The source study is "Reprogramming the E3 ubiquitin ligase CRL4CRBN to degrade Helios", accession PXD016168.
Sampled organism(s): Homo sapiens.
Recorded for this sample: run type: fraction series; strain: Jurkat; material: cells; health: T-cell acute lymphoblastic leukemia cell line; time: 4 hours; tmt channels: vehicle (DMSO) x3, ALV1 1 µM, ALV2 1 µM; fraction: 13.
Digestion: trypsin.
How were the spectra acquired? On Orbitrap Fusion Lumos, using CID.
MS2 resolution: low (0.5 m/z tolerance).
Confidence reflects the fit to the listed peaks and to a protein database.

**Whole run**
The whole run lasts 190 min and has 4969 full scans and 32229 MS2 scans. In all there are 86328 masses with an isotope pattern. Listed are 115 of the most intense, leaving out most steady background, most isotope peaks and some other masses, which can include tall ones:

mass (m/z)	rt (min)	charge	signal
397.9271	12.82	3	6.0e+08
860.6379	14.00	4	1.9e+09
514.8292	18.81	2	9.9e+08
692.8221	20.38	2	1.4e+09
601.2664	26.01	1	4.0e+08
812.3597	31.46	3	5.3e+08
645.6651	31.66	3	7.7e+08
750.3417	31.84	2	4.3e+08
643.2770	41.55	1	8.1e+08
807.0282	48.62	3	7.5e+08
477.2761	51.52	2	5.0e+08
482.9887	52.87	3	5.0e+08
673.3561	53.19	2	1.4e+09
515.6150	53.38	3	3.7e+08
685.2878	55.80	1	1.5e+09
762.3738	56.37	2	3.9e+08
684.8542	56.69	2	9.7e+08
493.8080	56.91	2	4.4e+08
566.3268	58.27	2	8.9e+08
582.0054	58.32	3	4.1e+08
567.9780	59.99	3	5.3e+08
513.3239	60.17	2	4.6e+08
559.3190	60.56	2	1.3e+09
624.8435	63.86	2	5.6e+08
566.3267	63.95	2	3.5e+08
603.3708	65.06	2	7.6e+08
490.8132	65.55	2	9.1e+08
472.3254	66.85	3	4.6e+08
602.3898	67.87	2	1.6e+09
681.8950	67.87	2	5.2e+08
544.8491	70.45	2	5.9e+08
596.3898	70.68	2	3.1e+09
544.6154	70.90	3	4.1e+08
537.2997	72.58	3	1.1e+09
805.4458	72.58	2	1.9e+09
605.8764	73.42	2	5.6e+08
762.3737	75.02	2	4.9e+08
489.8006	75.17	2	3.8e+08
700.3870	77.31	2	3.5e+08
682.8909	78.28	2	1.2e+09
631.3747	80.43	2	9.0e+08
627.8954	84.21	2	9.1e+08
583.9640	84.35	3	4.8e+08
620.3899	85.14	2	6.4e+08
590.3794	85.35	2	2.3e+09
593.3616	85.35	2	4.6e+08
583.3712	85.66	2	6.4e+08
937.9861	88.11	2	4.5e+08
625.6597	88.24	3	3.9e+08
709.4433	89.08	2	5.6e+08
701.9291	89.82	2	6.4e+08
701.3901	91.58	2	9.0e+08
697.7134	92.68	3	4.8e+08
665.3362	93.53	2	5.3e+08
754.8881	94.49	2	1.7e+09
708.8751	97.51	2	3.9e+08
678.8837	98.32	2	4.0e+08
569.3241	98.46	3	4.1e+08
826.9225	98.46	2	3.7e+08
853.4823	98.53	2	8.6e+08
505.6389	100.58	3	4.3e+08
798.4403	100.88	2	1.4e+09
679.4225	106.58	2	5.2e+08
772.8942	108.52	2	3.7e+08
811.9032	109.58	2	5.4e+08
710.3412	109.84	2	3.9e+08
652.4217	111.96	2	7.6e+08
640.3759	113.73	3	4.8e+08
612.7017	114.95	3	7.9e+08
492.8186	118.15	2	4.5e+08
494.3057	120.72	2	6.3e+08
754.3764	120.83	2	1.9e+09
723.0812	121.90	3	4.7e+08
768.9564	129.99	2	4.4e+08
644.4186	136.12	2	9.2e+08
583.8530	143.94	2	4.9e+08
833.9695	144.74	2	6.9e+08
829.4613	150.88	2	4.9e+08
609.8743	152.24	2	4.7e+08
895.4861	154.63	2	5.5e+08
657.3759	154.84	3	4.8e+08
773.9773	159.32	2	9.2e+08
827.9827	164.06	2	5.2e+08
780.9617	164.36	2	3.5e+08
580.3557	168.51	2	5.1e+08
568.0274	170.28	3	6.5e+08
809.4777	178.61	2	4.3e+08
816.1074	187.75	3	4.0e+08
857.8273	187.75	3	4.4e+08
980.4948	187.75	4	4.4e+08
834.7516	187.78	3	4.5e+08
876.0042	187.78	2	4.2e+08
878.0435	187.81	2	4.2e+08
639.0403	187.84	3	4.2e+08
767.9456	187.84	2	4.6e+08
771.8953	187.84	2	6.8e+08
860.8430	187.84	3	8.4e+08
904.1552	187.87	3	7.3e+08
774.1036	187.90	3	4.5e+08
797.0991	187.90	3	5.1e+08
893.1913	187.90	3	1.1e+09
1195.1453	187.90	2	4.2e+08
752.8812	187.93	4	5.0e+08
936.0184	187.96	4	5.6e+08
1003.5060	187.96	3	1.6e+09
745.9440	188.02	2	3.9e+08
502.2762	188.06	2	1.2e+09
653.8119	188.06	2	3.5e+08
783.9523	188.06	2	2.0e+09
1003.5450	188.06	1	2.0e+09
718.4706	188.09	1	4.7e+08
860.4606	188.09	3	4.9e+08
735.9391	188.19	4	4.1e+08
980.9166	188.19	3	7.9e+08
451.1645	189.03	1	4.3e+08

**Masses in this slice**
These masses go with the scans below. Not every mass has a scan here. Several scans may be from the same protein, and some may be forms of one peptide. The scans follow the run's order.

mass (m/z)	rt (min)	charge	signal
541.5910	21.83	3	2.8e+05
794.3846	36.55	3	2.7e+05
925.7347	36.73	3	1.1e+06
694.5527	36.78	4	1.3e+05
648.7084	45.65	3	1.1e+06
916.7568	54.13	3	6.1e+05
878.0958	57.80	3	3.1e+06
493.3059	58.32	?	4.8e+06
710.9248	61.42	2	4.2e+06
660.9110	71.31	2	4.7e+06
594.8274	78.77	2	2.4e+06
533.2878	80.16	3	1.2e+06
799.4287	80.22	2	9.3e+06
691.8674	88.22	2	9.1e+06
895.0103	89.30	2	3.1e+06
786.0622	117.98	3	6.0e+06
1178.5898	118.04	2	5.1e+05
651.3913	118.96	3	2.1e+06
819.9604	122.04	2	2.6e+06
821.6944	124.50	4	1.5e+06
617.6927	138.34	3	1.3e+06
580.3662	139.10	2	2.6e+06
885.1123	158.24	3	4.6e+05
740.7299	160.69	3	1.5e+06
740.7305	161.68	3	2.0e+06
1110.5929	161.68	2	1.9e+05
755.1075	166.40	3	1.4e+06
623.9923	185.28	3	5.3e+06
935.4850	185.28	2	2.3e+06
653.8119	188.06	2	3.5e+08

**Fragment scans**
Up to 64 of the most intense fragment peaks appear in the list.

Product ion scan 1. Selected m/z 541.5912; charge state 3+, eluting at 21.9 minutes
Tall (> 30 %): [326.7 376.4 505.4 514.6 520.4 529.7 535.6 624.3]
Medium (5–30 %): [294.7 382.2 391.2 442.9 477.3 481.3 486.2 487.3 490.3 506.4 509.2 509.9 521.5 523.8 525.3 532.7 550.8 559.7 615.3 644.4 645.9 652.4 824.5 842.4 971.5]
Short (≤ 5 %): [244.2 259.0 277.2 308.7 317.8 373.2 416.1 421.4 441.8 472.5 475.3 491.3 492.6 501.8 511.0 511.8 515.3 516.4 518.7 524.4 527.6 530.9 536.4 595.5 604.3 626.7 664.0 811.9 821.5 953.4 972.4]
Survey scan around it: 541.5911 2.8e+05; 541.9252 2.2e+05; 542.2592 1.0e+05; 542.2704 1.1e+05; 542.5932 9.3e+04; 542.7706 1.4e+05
Annotated peaks:
y1: 376.4
y2: 505.4
y3: 652.4
y3²⁺: 326.7
y4²⁺: 391.2
y5²⁺: 441.8
y6²⁺: 490.3
b5: 644.4
b7: 842.4
b8: 971.5
b8²⁺: 486.2
b9²⁺: 559.7
b10²⁺: 624.3
b7-H2O: 824.5
b8-H2O²⁺: 477.3
b9-H2O²⁺: 550.8
b10-H2O²⁺: 615.3
y6-H2O²⁺ or y10-H2O³⁺: 481.3
p-H2O³⁺: 535.6
y2 M+1: 506.4
b8 M+1: 972.4
First choice: YDHLDPTEM(+15.99)EK(+229.16) (prob. 99%)

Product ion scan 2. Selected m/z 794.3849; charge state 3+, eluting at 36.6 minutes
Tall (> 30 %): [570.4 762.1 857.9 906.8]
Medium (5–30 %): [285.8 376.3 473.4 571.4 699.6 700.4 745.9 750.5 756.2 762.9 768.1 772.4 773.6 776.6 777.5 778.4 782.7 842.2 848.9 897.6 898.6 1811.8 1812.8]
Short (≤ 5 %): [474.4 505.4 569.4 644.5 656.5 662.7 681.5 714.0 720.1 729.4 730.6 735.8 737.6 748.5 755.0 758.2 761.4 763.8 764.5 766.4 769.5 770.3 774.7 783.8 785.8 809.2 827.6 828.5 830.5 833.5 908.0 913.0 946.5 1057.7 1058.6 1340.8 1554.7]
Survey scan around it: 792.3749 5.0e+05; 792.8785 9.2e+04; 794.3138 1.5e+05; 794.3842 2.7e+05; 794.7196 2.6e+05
Annotated peaks:
y1: 376.3
y2: 473.4
y3: 570.4
y3²⁺: 285.8
y4: 699.6
y5: 827.6
y11²⁺: 776.6
b6: 830.5
b8: 1057.7
b11²⁺: 714.0
b12: 1554.7
b13²⁺: 842.2
b14: 1811.8
b14²⁺: 906.8
y4-H2O: 681.5
y13-H3PO4²⁺: 848.9
b4-H2O: 569.4
b14-H3PO4²⁺: 857.9
b14-H2O²⁺: 897.6
p-H3PO4³⁺: 762.1
y2 M+1: 474.4
y3 M+1: 571.4
y4 M+1: 700.4
First choice: (+229.16)-AAQSNENLS(+79.97)DSQQEPPK(+229.16) (prob. 65%); alternatively (+229.16)-AAQSNENLSDS(+79.97)QQEPPK(+229.16) (prob. 30%)
Positional isomers that this scan does not fully resolve.

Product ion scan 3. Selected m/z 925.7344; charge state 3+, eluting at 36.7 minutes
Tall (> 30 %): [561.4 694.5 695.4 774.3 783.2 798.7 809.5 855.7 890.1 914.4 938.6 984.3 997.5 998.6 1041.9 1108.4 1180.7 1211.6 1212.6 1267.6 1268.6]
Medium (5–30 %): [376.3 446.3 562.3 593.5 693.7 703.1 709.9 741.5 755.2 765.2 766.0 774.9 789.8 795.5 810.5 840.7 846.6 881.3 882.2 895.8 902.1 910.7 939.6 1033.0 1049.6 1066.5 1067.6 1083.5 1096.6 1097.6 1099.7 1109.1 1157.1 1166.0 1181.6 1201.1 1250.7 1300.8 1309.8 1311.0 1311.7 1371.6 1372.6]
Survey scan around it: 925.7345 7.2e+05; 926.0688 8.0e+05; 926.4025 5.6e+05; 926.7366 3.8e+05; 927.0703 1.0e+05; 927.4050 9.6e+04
Annotated peaks:
y1: 376.3
y3: 593.5
y4: 694.5
y5: 809.5
y6: 938.6
y7: 1066.5
y8: 1180.7
y9: 1267.6
y10²⁺: 703.1
y11²⁺: 783.2
y12²⁺: 840.7
y13²⁺: 890.1
y17²⁺: 1108.4
b2: 446.3
b3: 561.4
b5: 795.5
b7: 997.5
b8: 1096.6
b9: 1211.6
b10: 1371.6
b11²⁺: 755.2
b12²⁺: 798.7
b13²⁺: 855.7
b15²⁺: 984.3
b16²⁺: 1041.9
y7-NH3: 1049.6
b13-H2O²⁺: 846.6
b14-H2O²⁺: 910.7
b3 M+1: 562.3
y4 M+1: 695.4
y5 M+1: 810.5
y6 M+1: 939.6
b7 M+1: 998.6
y7 M+1: 1067.6
b8 M+1: 1097.6
y8 M+1: 1181.6
b9 M+1: 1212.6
y9 M+1: 1268.6
First choice: (+229.16)-TDDSFSDVDC(+57.02)HSNQEDTGC(+57.02)K(+229.16) (prob. 99%)

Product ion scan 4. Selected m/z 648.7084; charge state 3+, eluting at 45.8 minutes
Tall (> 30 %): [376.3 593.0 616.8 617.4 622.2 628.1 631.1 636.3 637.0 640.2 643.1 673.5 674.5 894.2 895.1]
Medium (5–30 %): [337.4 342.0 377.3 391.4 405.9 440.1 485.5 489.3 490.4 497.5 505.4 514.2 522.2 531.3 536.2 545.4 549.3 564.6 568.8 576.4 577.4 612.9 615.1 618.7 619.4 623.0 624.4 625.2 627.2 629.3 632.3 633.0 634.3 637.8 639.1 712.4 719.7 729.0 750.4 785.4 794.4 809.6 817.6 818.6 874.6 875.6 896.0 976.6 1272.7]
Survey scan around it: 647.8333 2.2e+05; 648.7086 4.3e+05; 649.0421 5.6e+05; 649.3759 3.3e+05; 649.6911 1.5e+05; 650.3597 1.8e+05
Annotated peaks:
y1: 376.3
y2: 489.3
y3: 576.4
y4: 673.5
y4²⁺: 337.4
y6: 817.6
y7: 874.6
y9²⁺: 568.8
b2: 514.2
b5: 809.6
b6²⁺: 485.5
b7²⁺: 536.2
b8²⁺: 564.6
b9²⁺: 593.0
b10²⁺: 636.3
b13²⁺: 785.4
b12-H2O²⁺: 719.7
p-H2O³⁺: 643.1
y1 M+1: 377.3
First choice: (+229.16)-RQPVVC(+57.02)TGGSPSIK(+229.16) (prob. 99%)

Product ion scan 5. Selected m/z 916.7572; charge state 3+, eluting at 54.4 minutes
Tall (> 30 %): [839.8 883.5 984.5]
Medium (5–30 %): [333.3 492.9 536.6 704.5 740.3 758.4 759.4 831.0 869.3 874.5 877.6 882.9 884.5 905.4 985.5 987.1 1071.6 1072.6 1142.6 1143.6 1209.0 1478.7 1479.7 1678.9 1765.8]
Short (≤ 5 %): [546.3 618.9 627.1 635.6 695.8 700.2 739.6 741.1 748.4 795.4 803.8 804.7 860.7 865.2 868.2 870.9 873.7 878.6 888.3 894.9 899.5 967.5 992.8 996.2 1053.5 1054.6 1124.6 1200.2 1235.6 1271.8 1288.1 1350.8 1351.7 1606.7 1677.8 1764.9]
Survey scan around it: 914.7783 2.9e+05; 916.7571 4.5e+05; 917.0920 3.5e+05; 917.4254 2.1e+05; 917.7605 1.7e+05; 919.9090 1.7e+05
Annotated peaks:
y3: 333.3
y6: 546.3
y8: 758.4
y10: 984.5
y10²⁺: 492.9
y11: 1071.6
y12: 1142.6
b4: 748.4
b5: 877.6
b8: 1235.6
b9: 1350.8
b10²⁺: 704.5
b11: 1478.7
b12: 1606.7
b12²⁺: 803.8
b13: 1677.8
b13²⁺: 839.8
b14: 1764.9
b14²⁺: 882.9
b16²⁺: 996.2
y10-NH3: 967.5
y11-H2O: 1053.5
y11-NH3: 1054.6
y12-H2O: 1124.6
b16-H2O²⁺: 987.1
y8-H2O or b11²⁺: 740.3
y8 M+1: 759.4
b5 M+1: 878.6
y10 M+1: 985.5
y11 M+1: 1072.6
y12 M+1: 1143.6
b13 M+1: 1678.9
First choice: (+229.16)-YQNLENDEDGAQASPEPDGGVGTR (prob. 99%)

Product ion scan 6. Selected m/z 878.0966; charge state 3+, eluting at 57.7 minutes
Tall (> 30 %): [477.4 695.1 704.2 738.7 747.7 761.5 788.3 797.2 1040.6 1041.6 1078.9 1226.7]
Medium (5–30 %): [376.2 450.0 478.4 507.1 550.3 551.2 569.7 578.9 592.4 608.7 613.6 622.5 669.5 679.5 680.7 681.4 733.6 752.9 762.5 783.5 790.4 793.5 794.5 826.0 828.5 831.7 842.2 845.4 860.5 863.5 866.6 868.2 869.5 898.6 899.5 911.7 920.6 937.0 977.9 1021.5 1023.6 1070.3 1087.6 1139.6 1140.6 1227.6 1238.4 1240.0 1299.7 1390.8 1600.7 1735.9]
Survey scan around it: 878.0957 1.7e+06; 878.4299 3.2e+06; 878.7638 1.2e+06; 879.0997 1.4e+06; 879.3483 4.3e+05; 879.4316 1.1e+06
Annotated peaks:
y1: 376.2
y2: 477.4
y3: 592.4
y4: 679.5
y5: 793.5
y7: 1040.6
y8: 1139.6
y9: 1226.7
b5: 761.5
b6: 898.6
b6²⁺: 450.0
b8²⁺: 507.1
b9²⁺: 550.3
b10²⁺: 578.9
b11²⁺: 622.5
b12²⁺: 704.2
b13²⁺: 747.7
b14²⁺: 797.2
b16²⁺: 920.6
b17²⁺: 977.9
b19²⁺: 1078.9
y6-NH3: 863.5
y7-NH3: 1023.6
b10-H2O²⁺: 569.7
b15-NH3: 1735.9
y11²⁺ or b13-H2O²⁺: 738.7
y15²⁺ or b15-H2O²⁺: 868.2
y4 M+1: 680.7
b5 M+1: 762.5
y5 M+1: 794.5
b6 M+1: 899.5
y8 M+1: 1140.6
y9 M+1: 1227.6
First choice: (+229.16)-AYSPLHGGSGSYSVC(+57.02)SNSDTK(+229.16) (prob. 99%)

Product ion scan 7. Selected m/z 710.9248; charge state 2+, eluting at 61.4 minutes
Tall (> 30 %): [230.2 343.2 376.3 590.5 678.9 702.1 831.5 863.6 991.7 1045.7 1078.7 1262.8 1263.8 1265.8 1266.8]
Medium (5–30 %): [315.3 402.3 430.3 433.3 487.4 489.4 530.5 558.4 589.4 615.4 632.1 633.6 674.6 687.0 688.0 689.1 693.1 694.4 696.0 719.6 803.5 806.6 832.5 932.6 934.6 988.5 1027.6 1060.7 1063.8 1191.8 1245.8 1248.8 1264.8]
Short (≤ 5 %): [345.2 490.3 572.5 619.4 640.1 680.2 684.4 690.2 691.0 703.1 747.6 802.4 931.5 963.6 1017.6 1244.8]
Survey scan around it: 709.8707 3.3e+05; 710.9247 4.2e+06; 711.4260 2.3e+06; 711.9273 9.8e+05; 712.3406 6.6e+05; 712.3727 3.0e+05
Annotated peaks:
y1: 376.3
y2: 489.4
y3: 590.5
y4: 719.6
y5: 806.6
y6: 863.6
y7: 934.6
y8: 991.7
y9: 1078.7
b1: 343.2
b2: 430.3
b3: 487.4
b4: 558.4
b5: 615.4
b7: 831.5
b8: 932.6
b9: 1045.7
y3-H2O: 572.5
y9-H2O: 1060.7
b6-H2O: 684.4
b9-H2O: 1027.6
a1: 315.3
a2: 402.3
a4: 530.5
a7: 803.5
a9: 1017.6
p-H2O²⁺: 702.1
y2 M+1: 490.3
b7 M+1: 832.5
First choice: (+229.16)-LSGAGSETLK(+229.16) (prob. 99%)

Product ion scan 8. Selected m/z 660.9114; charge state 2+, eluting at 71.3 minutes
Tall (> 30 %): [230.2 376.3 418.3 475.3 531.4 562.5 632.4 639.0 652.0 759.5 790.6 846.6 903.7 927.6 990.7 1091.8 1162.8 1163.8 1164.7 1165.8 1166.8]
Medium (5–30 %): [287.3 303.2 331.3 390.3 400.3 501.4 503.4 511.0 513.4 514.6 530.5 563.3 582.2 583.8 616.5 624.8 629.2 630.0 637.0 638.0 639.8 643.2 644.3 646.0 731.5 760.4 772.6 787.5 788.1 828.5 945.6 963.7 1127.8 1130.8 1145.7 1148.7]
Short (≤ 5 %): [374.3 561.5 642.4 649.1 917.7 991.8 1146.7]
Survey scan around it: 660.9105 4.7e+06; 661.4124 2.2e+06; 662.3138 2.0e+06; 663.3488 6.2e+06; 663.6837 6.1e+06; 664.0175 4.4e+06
Annotated peaks:
y1: 376.3
y2: 475.3
y3: 562.5
y5: 790.6
y6: 903.7
y7: 990.7
b1: 331.3
b2: 418.3
b3: 531.4
b5: 759.5
b6: 846.6
b7: 945.6
y5-H2O: 772.6
b2-H2O: 400.3
b3-H2O: 513.4
b4-H2O: 642.4
b6-H2O: 828.5
b7-H2O: 927.6
a1: 303.2
a2: 390.3
a3: 503.4
a5: 731.5
a7: 917.7
p-H2O²⁺: 652.0
b3-H2O M+1: 514.6
y3 M+1: 563.3
b5 M+1: 760.4
y7 M+1: 991.8
First choice: (+229.16)-TSIEVSVK(+229.16) (prob. 99%)

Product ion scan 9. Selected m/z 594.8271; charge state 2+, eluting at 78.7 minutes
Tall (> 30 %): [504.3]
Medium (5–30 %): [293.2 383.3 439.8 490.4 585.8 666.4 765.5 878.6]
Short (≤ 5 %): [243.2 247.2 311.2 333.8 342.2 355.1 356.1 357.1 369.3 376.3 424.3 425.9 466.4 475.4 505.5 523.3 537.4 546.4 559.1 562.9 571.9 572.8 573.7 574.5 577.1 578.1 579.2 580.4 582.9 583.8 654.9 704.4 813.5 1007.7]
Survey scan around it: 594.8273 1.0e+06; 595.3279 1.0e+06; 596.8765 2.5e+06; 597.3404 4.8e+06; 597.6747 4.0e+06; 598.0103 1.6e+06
Annotated peaks:
y2: 311.2
y3: 424.3
y4: 523.3
b3: 537.4
b4: 666.4
b4²⁺: 333.8
b5: 765.5
b5²⁺: 383.3
b6: 878.6
b6²⁺: 439.8
b7: 1007.7
b7²⁺: 504.3
y2-H2O: 293.2
p-H2O²⁺: 585.8
First choice: (+229.16)-HVAEVLEY (prob. 99%)

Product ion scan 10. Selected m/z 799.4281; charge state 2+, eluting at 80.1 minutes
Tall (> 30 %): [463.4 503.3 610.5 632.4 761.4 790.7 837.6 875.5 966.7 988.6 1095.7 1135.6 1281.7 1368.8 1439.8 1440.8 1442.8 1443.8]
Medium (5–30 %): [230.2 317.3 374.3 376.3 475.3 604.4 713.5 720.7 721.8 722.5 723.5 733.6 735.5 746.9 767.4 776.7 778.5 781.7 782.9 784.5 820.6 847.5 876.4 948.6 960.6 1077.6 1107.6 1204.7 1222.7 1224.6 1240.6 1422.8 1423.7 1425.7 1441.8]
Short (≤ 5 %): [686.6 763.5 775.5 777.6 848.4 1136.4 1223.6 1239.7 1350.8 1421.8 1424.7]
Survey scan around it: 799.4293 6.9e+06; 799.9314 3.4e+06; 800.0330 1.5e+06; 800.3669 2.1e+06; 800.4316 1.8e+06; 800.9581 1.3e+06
Annotated peaks:
y1: 376.3
y2: 463.4
y3: 610.5
y4: 723.5
y5: 837.6
y6: 966.7
y7: 1095.7
y8: 1224.6
y9: 1281.7
b1: 317.3
b2: 374.3
b3: 503.3
b4: 632.4
b5: 761.4
b6: 875.5
b7: 988.6
b8: 1135.6
b9: 1222.7
y5-NH3: 820.6
y6-H2O: 948.6
y7-H2O: 1077.6
b9-H2O: 1204.7
a3: 475.3
a4: 604.4
a6: 847.5
a7: 960.6
a8: 1107.6
p-H2O²⁺: 790.7
b6 M+1: 876.4
b9 M+1: 1223.6
First choice: (+229.16)-SGEEENIFSK(+229.16) (prob. 99%)

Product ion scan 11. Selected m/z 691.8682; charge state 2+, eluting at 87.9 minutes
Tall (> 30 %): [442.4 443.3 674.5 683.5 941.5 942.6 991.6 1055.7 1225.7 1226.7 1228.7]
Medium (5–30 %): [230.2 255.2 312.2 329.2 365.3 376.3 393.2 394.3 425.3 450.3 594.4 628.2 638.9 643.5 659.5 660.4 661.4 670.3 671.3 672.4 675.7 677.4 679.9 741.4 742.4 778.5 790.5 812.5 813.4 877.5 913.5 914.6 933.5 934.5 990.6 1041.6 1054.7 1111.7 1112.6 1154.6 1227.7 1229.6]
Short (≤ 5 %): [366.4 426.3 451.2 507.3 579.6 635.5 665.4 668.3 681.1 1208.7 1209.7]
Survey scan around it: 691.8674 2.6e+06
Annotated peaks:
y3: 329.2
y4: 442.4
y9: 933.5
y10: 990.6
b1: 393.2
b2: 450.3
b3: 507.3
b4: 594.4
b5: 741.4
b6: 812.5
b7: 941.5
b8: 1054.7
b9: 1111.7
b10: 1208.7
y2-NH3: 255.2
y3-NH3: 312.2
y4-NH3: 425.3
a1: 365.3
a7: 913.5
b1 M+1: 394.3
First choice: (+229.16)-YGGSFAELGPR (prob. 99%)

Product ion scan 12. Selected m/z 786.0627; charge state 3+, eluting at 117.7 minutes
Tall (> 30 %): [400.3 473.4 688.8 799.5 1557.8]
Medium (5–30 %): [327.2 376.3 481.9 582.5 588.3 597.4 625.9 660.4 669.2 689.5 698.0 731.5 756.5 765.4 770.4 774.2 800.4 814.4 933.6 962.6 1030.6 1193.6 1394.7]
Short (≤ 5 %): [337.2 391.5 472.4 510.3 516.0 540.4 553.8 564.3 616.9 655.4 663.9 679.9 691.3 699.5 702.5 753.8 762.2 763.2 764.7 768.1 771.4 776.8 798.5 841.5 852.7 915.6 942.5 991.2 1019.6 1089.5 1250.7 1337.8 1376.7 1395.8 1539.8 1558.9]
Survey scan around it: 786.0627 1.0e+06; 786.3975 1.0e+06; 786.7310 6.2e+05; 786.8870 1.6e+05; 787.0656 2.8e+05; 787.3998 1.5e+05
Annotated peaks:
y1: 376.3
y2: 473.4
y4: 702.5
y5: 799.5
y5²⁺: 400.3
y6: 962.6
y6²⁺: 481.9
y7: 1019.6
y7²⁺: 510.3
y8²⁺: 553.8
y9²⁺: 582.5
y10²⁺: 663.9
b4: 699.5
b5: 814.4
b6: 915.6
b7: 1030.6
b8: 1193.6
b8²⁺: 597.4
b9: 1250.7
b9²⁺: 625.9
b10: 1337.8
b10²⁺: 669.2
b11: 1394.7
b11²⁺: 698.0
b12: 1557.8
b15²⁺: 942.5
b9-H2O²⁺: 616.9
b10-H2O²⁺: 660.4
b11-H2O: 1376.7
b11-H2O²⁺: 688.8
b12-H2O: 1539.8
b12-H2O²⁺: 770.4
b15-H2O²⁺: 933.6
y5 M+1: 800.4
b11 M+1: 1395.8
b12 M+1: 1558.9
First choice: (+229.16)-LQDLDTDYGSGYPNDPK(+229.16) (prob. 99%)

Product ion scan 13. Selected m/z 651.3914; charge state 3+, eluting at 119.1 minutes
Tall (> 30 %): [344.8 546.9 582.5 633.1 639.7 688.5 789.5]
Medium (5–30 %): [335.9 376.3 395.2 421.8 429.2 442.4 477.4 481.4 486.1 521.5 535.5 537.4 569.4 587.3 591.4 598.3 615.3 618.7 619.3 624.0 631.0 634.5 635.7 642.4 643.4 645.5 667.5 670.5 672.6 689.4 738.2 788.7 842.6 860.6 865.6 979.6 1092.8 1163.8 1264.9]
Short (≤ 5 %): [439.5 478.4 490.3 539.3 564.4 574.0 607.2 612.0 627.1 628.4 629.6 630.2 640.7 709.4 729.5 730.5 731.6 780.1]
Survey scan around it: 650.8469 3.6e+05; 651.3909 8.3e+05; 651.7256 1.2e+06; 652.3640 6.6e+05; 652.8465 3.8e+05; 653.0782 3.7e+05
Annotated peaks:
y1: 376.3
y2: 477.4
y3: 591.4
y4: 688.5
y4²⁺: 344.8
y5: 789.5
y5²⁺: 395.2
y6: 860.6
b2: 442.4
b4: 667.5
b6: 865.6
b7: 979.6
b7²⁺: 490.3
b8: 1092.8
b8²⁺: 546.9
b9: 1163.8
b9²⁺: 582.5
b10: 1264.9
b10²⁺: 633.1
y4-H2O: 670.5
y6-H2O: 842.6
y8-H2O²⁺: 535.5
y10-H2O²⁺: 634.5
b7-H2O²⁺: 481.4
b10-H2O²⁺: 624.0
b11-H2O²⁺: 672.6
b12-H2O²⁺: 729.5
b13-H2O²⁺: 780.1
p-H2O³⁺: 645.5
y4 M+1: 689.4
First choice: (+229.16)-VLPQPTNLATPNTK(+229.16) (prob. 99%)

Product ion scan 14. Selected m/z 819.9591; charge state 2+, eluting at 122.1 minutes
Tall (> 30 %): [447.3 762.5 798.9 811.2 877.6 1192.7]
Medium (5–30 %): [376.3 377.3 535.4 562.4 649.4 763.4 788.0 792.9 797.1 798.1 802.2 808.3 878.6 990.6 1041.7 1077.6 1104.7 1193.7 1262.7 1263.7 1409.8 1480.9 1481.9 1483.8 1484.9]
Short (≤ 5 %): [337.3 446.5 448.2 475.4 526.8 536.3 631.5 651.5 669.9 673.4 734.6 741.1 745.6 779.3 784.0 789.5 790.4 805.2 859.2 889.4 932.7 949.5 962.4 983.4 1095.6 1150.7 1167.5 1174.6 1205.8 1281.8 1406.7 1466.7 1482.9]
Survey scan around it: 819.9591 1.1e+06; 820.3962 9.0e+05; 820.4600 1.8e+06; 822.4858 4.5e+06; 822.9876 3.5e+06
Annotated peaks:
y1: 376.3
y2: 447.3
y3: 562.4
y5: 762.5
y6: 877.6
y8: 1104.7
y9: 1205.8
y10: 1262.7
b1: 377.3
b3: 535.4
b8: 1077.6
b9: 1192.7
b10: 1263.7
b9-H2O: 1174.6
b4 or y4: 649.4
y7 or b7: 990.6
p-H2O²⁺: 811.2
y2 M+1: 448.2
y5 M+1: 763.4
y6 M+1: 878.6
b9 M+1: 1193.7
First choice: (+229.16)-FGTNIDLSDAK(+229.16) (prob. 99%)

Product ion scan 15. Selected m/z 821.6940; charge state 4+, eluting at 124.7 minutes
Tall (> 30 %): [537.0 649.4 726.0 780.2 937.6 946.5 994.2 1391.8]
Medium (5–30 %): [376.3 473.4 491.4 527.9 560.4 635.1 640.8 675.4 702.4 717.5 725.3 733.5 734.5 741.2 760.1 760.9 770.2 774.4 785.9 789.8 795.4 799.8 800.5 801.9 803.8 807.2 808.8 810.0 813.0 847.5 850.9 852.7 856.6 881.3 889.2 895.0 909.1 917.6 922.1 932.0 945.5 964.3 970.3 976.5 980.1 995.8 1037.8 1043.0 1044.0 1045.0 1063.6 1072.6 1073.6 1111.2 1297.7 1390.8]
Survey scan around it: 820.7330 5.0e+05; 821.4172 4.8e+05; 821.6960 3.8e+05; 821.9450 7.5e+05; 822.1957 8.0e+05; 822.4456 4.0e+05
Annotated peaks:
y1: 376.3
y2: 491.4
y4: 733.5
y5: 847.5
y6: 976.5
y7: 1063.6
y9: 1297.7
y9²⁺: 649.4
y12³⁺: 527.9
y15²⁺: 917.6
y17³⁺: 780.2
y20³⁺: 895.0
b5: 717.5
b7: 946.5
b9²⁺: 726.0
b12²⁺: 852.7
b14²⁺: 937.6
b15²⁺: 994.2
b16²⁺: 1043.0
b17²⁺: 1111.2
b17³⁺: 741.2
b22³⁺: 932.0
y2-H2O: 473.4
b10²⁺ or y17-H2O³⁺: 774.4
First choice: (+229.16)-SLTADNDFK(+229.16)PVGIGLPHSENNQDK(+229.16) (prob. 99%)

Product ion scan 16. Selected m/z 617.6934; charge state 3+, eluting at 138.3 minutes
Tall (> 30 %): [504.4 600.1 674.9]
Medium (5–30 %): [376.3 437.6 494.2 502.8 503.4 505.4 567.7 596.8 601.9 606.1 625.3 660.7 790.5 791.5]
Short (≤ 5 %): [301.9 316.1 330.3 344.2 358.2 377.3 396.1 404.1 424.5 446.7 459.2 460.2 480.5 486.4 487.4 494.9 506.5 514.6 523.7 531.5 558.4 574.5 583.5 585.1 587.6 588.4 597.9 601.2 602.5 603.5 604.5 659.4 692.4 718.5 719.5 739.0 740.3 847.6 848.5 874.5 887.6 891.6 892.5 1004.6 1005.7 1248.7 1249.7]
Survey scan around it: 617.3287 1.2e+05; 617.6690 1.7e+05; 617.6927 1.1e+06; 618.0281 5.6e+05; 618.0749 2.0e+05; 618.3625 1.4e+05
Annotated peaks:
y1: 376.3
y2: 504.4
y3: 603.5
y4: 718.5
y5: 847.6
y7²⁺: 531.5
b5: 790.5
b6: 891.6
b7: 1004.6
b7²⁺: 502.8
b8²⁺: 567.7
b9: 1248.7
b9²⁺: 625.3
b10²⁺: 674.9
y2-NH3: 487.4
b3-H2O: 602.5
b6-NH3: 874.5
b7-H2O²⁺: 494.2
y1 M+1: 377.3
y2 M+1: 505.4
y3 M+1: 604.5
First choice: (+229.16)-LYNAVTIEDVQK(+229.16) (prob. 99%)

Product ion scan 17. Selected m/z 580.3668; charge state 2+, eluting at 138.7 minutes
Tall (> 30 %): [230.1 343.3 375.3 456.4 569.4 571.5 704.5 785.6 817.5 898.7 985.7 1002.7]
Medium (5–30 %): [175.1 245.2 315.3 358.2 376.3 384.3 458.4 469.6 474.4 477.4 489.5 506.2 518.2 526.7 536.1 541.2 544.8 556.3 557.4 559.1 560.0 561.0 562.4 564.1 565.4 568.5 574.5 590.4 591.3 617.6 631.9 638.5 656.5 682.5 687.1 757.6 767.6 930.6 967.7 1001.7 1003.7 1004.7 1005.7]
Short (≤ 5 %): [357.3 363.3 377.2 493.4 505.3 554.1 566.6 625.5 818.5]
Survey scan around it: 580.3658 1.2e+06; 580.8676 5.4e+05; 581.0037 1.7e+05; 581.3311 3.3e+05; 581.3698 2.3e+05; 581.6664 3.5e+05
Annotated peaks:
y1: 175.1
y3: 375.3
y5: 591.3
y6: 704.5
y7: 817.5
b1: 343.3
b2: 456.4
b3: 569.4
b4: 656.5
b5: 785.6
b6: 898.7
b7: 985.7
y2-NH3: 245.2
y3-H2O: 357.3
y3-NH3: 358.2
b4-H2O: 638.5
b5-H2O: 767.6
b7-H2O: 967.7
a1: 315.3
a5: 757.6
p-H2O²⁺: 571.5
y3 M+1: 376.3
y7 M+1: 818.5
First choice: (+229.16)-ILLSELSR (prob. 99%)

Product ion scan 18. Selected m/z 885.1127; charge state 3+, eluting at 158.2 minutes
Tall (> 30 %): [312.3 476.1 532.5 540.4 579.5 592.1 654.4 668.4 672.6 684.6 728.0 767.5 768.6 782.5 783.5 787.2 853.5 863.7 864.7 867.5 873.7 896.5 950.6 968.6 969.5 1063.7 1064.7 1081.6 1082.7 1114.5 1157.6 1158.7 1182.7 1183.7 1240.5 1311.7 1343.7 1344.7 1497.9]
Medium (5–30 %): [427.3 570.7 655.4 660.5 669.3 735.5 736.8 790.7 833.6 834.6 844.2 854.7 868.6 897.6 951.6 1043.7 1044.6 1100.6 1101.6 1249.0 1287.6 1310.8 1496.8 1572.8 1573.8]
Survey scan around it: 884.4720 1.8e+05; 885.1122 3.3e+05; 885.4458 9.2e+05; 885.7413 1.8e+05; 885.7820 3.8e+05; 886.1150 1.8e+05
Annotated peaks:
y2: 312.3
y3: 427.3
y5: 654.4
y6: 767.5
y7: 896.5
y8: 1043.7
y9: 1100.6
y10: 1157.6
y10²⁺: 579.5
y12: 1343.7
y12²⁺: 672.6
y13²⁺: 736.8
y14: 1572.8
y14²⁺: 787.2
b3: 668.4
b4: 782.5
b6: 968.6
b7: 1081.6
b8: 1182.7
b9: 1310.8
b10²⁺: 684.6
b11: 1496.8
b18²⁺: 1114.5
b20²⁺: 1240.5
y15-H2O²⁺: 834.6
y4 or b2: 540.4
y16³⁺ or b8²⁺: 592.1
y5 M+1: 655.4
y6 M+1: 768.6
b4 M+1: 783.5
y7 M+1: 897.6
b6 M+1: 969.5
b7 M+1: 1082.7
y10 M+1: 1158.7
b8 M+1: 1183.7
y14 M+1: 1573.8
First choice: (+229.16)-FYQNVSITQGEGGFEINLDHR (prob. 99%)

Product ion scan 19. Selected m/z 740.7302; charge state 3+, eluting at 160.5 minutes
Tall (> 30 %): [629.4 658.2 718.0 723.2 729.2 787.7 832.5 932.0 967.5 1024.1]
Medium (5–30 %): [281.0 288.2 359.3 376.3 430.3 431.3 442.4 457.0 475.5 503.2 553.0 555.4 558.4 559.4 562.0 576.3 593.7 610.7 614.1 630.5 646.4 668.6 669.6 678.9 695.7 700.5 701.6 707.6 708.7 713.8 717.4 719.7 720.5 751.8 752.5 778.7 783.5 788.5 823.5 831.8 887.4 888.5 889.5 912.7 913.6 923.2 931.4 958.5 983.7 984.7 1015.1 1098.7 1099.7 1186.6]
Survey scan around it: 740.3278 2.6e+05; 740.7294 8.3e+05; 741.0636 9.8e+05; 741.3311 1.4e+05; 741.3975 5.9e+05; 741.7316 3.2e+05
Annotated peaks:
y2: 288.2
y3: 359.3
y4: 430.3
y5: 558.4
y6: 629.4
y7: 700.5
y9: 888.5
y11²⁺: 562.0
y14²⁺: 719.7
b2: 442.4
b3: 555.4
b4: 668.6
b5: 783.5
b6: 912.7
b7: 983.7
b8: 1098.7
b9²⁺: 593.7
b11²⁺: 717.4
b16²⁺: 931.4
b17²⁺: 967.5
b10-H2O²⁺: 658.2
b11-H2O²⁺: 708.7
b12-H2O²⁺: 751.8
b13-H2O²⁺ or y8: 787.7
y4 M+1: 431.3
y5 M+1: 559.4
y6 M+1: 630.5
b6 M+1: 913.6
b7 M+1: 984.7
First choice: (+229.16)-IVILDEADSM(+15.99)TSAAQAALR (prob. 99%)

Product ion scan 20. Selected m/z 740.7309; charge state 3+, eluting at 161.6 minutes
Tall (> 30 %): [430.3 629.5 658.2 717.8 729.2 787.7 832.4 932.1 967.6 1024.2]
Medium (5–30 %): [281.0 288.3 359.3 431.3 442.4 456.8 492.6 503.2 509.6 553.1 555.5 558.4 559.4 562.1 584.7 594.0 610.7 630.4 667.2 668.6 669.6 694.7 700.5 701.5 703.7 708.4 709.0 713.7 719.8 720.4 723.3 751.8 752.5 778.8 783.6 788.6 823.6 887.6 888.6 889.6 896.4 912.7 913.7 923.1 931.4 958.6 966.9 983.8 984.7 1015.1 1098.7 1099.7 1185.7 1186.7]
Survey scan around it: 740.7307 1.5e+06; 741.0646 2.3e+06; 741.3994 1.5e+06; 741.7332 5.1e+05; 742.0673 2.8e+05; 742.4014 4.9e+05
Same precursor as scan 19. Shared peaks include scan 19's y2, y3, y4, y5, y6, y7, y9 and y11²⁺.
Annotated peaks:
y2: 288.3
y3: 359.3
y4: 430.3
y5: 558.4
y6: 629.5
y7: 700.5
y9: 888.6
y11²⁺: 562.1
b2: 442.4
b3: 555.5
b4: 668.6
b5: 783.6
b6: 912.7
b6²⁺: 456.8
b7: 983.8
b8: 1098.7
b9: 1185.7
b10²⁺: 667.2
b11²⁺: 717.8
b14²⁺: 832.4
b10-H2O²⁺: 658.2
b11-H2O²⁺: 708.4
b13-H2O²⁺ or y8: 787.7
y4 M+1: 431.3
y5 M+1: 559.4
y6 M+1: 630.4
b4 M+1: 669.6
y7 M+1: 701.5
b9 M+1: 1186.7
First choice: (+229.16)-IVILDEADSM(+15.99)TSAAQAALR (prob. 99%)

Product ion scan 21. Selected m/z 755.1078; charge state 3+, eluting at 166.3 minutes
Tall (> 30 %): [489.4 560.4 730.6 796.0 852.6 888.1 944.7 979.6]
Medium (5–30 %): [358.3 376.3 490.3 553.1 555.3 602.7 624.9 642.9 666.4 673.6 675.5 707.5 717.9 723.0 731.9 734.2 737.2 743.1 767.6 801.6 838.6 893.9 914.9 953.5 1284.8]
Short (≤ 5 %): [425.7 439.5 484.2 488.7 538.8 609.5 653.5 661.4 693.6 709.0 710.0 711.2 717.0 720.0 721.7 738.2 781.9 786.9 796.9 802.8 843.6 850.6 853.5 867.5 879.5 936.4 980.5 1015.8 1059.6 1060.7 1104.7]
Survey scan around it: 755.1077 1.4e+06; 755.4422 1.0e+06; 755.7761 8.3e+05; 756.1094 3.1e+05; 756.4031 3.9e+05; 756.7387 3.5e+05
Annotated peaks:
y1: 376.3
y2: 489.4
y3: 560.4
y4: 673.6
y5: 730.6
y6: 801.6
y8: 1015.8
y11: 1284.8
y11²⁺: 642.9
y12²⁺: 707.5
b3: 609.5
b5: 850.6
b6: 979.6
b9²⁺: 624.9
b10²⁺: 675.5
b11²⁺: 731.9
b12²⁺: 767.6
b13²⁺: 796.0
b14²⁺: 852.6
b15²⁺: 888.1
b16²⁺: 944.7
y1-H2O: 358.3
b7-NH3: 1059.6
b10-H2O²⁺: 666.4
b11-H2O²⁺: 723.0
y6 M+1: 802.8
b6 M+1: 980.5
First choice: (+229.16)-LEHQLEPGDTLAGLALK(+229.16) (prob. 99%)

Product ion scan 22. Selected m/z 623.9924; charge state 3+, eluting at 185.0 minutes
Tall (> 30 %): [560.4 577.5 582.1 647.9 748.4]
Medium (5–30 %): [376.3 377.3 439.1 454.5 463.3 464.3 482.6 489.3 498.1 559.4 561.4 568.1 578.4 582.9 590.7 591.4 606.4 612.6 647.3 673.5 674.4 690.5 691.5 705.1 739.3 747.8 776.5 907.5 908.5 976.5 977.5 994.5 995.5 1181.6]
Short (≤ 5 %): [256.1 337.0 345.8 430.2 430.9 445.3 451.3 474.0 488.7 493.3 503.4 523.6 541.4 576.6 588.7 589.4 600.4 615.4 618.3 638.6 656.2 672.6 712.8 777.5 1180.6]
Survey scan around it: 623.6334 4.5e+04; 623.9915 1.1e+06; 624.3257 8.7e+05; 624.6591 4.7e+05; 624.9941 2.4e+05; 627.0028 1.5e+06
Annotated peaks:
y1: 376.3
y2: 463.3
y3: 577.5
y4: 690.5
y4²⁺: 345.8
y6²⁺: 482.6
b2: 503.4
b5: 776.5
b6: 907.5
b6²⁺: 454.5
b7: 994.5
b7²⁺: 498.1
b8: 1180.6
b8²⁺: 590.7
b9²⁺: 647.3
y3-H2O: 559.4
y3-NH3: 560.4
y4-H2O: 672.6
y4-NH3: 673.5
b7-H2O: 976.5
b8-H2O²⁺: 582.1
y1 M+1: 377.3
y2 M+1: 464.3
y3-NH3 M+1: 561.4
y3 M+1: 578.4
y4-NH3 M+1: 674.4
b5 M+1: 777.5
First choice: (+229.16)-C(+57.02)ISDAMSWLNSK(+229.16) (prob. 99%)

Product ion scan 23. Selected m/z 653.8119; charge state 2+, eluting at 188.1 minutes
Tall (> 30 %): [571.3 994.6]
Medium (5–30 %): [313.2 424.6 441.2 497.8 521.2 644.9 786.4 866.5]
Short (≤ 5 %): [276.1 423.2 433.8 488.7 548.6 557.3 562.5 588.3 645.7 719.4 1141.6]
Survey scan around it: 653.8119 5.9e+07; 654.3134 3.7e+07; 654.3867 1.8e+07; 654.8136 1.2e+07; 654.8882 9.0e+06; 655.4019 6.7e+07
Annotated peaks:
y2: 313.2
y3: 441.2
y4: 588.3
y6: 786.4
b2: 521.2
b4: 719.4
b5: 866.5
b6: 994.6
b7: 1141.6
y3-H2O: 423.2
y4-NH3: 571.3
p-H2O²⁺: 644.9
First choice: (+229.16)-C(+57.02)MPTFQFF (prob. 99%)

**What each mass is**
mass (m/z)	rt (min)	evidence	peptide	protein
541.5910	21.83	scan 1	YDHLDPTEM(+15.99)EK(+229.16)	HSPA4L
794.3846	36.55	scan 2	(+229.16)-AAQSNENLS(+79.97)DSQQEPPK(+229.16) (site uncertain)	YLPM1
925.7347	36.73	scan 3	(+229.16)-TDDSFSDVDC(+57.02)HSNQEDTGC(+57.02)K(+229.16)	PMS2 (or a close relative)
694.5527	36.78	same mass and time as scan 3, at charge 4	(+229.16)-TDDSFSDVDC(+57.02)HSNQEDTGC(+57.02)K(+229.16)	PMS2 (or a close relative)
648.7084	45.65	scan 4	(+229.16)-RQPVVC(+57.02)TGGSPSIK(+229.16)	PMS2
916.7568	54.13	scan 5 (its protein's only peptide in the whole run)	(+229.16)-YQNLENDEDGAQASPEPDGGVGTR	TMEM134 (rests on one peptide)
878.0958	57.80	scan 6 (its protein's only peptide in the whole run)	(+229.16)-AYSPLHGGSGSYSVC(+57.02)SNSDTK(+229.16)	SARAF (rests on one peptide)
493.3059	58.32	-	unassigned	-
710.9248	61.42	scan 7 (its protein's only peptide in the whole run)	(+229.16)-LSGAGSETLK(+229.16)	NUBPL (rests on one peptide)
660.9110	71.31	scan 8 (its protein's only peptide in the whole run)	(+229.16)-TSIEVSVK(+229.16)	POU3F2 (or a close relative) (rests on one peptide)
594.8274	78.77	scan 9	(+229.16)-HVAEVLEY	EIF2S1
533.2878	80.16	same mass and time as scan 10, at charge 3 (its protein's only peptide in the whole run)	(+229.16)-SGEEENIFSK(+229.16)	PDE3B (rests on one peptide)
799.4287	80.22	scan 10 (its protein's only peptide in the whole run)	(+229.16)-SGEEENIFSK(+229.16)	PDE3B (rests on one peptide)
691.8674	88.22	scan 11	(+229.16)-YGGSFAELGPR	KDM6B
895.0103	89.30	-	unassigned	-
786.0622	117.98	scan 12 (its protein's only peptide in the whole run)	(+229.16)-LQDLDTDYGSGYPNDPK(+229.16)	RNASEH2A (rests on one peptide)
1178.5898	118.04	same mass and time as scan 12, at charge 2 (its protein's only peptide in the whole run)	(+229.16)-LQDLDTDYGSGYPNDPK(+229.16)	RNASEH2A (rests on one peptide)
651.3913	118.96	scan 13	(+229.16)-VLPQPTNLATPNTK(+229.16)	PMS2
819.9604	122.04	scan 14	(+229.16)-FGTNIDLSDAK(+229.16)	KDM6B
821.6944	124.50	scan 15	(+229.16)-SLTADNDFK(+229.16)PVGIGLPHSENNQDK(+229.16)	YLPM1
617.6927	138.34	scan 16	(+229.16)-LYNAVTIEDVQK(+229.16)	PSAT1
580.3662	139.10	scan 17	(+229.16)-ILLSELSR	EIF2S1
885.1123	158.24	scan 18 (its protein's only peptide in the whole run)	(+229.16)-FYQNVSITQGEGGFEINLDHR	ATPAF2 (rests on one peptide)
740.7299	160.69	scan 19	(+229.16)-IVILDEADSM(+15.99)TSAAQAALR	RFC4
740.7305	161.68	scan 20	(+229.16)-IVILDEADSM(+15.99)TSAAQAALR	RFC4
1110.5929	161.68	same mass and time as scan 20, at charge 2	(+229.16)-IVILDEADSM(+15.99)TSAAQAALR	RFC4
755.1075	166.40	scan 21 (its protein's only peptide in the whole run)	(+229.16)-LEHQLEPGDTLAGLALK(+229.16)	LYSMD1 (rests on one peptide)
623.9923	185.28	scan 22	(+229.16)-C(+57.02)ISDAMSWLNSK(+229.16)	HSPA4L
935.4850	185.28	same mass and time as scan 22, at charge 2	(+229.16)-C(+57.02)ISDAMSWLNSK(+229.16)	HSPA4L
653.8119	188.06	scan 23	(+229.16)-C(+57.02)MPTFQFF	TXN

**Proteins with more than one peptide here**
- Scans 1 and 22: 2 peptides of Heat shock 70 kDa protein 4L (HSPA4L, O95757). These scans cover residues 726-736 and 740-751 of its 839 residues.
- Scans 2 and 15: 2 peptides of YLP motif-containing protein 1 (YLPM1, P49750). These scans cover residues 895-911 and 975-998 of its 2146 residues.
- Scans 3, 4 and 13: 3 peptides of Mismatch repair endonuclease PMS2 (PMS2, P54278). These scans cover residues 211-224, 542-561 and 564-577 of its 862 residues. 1 of the peptides could also come from a close relative.
- Scans 9 and 17: 2 peptides of Eukaryotic translation initiation factor 2 subunit 1 (EIF2S1, P05198). These scans cover residues 46-53 and 114-121 of its 315 residues.
- Scans 11 and 14: 2 peptides of Lysine-specific demethylase 6B (KDM6B, O15054). These scans cover residues 136-146 and 1328-1338 of its 1643 residues.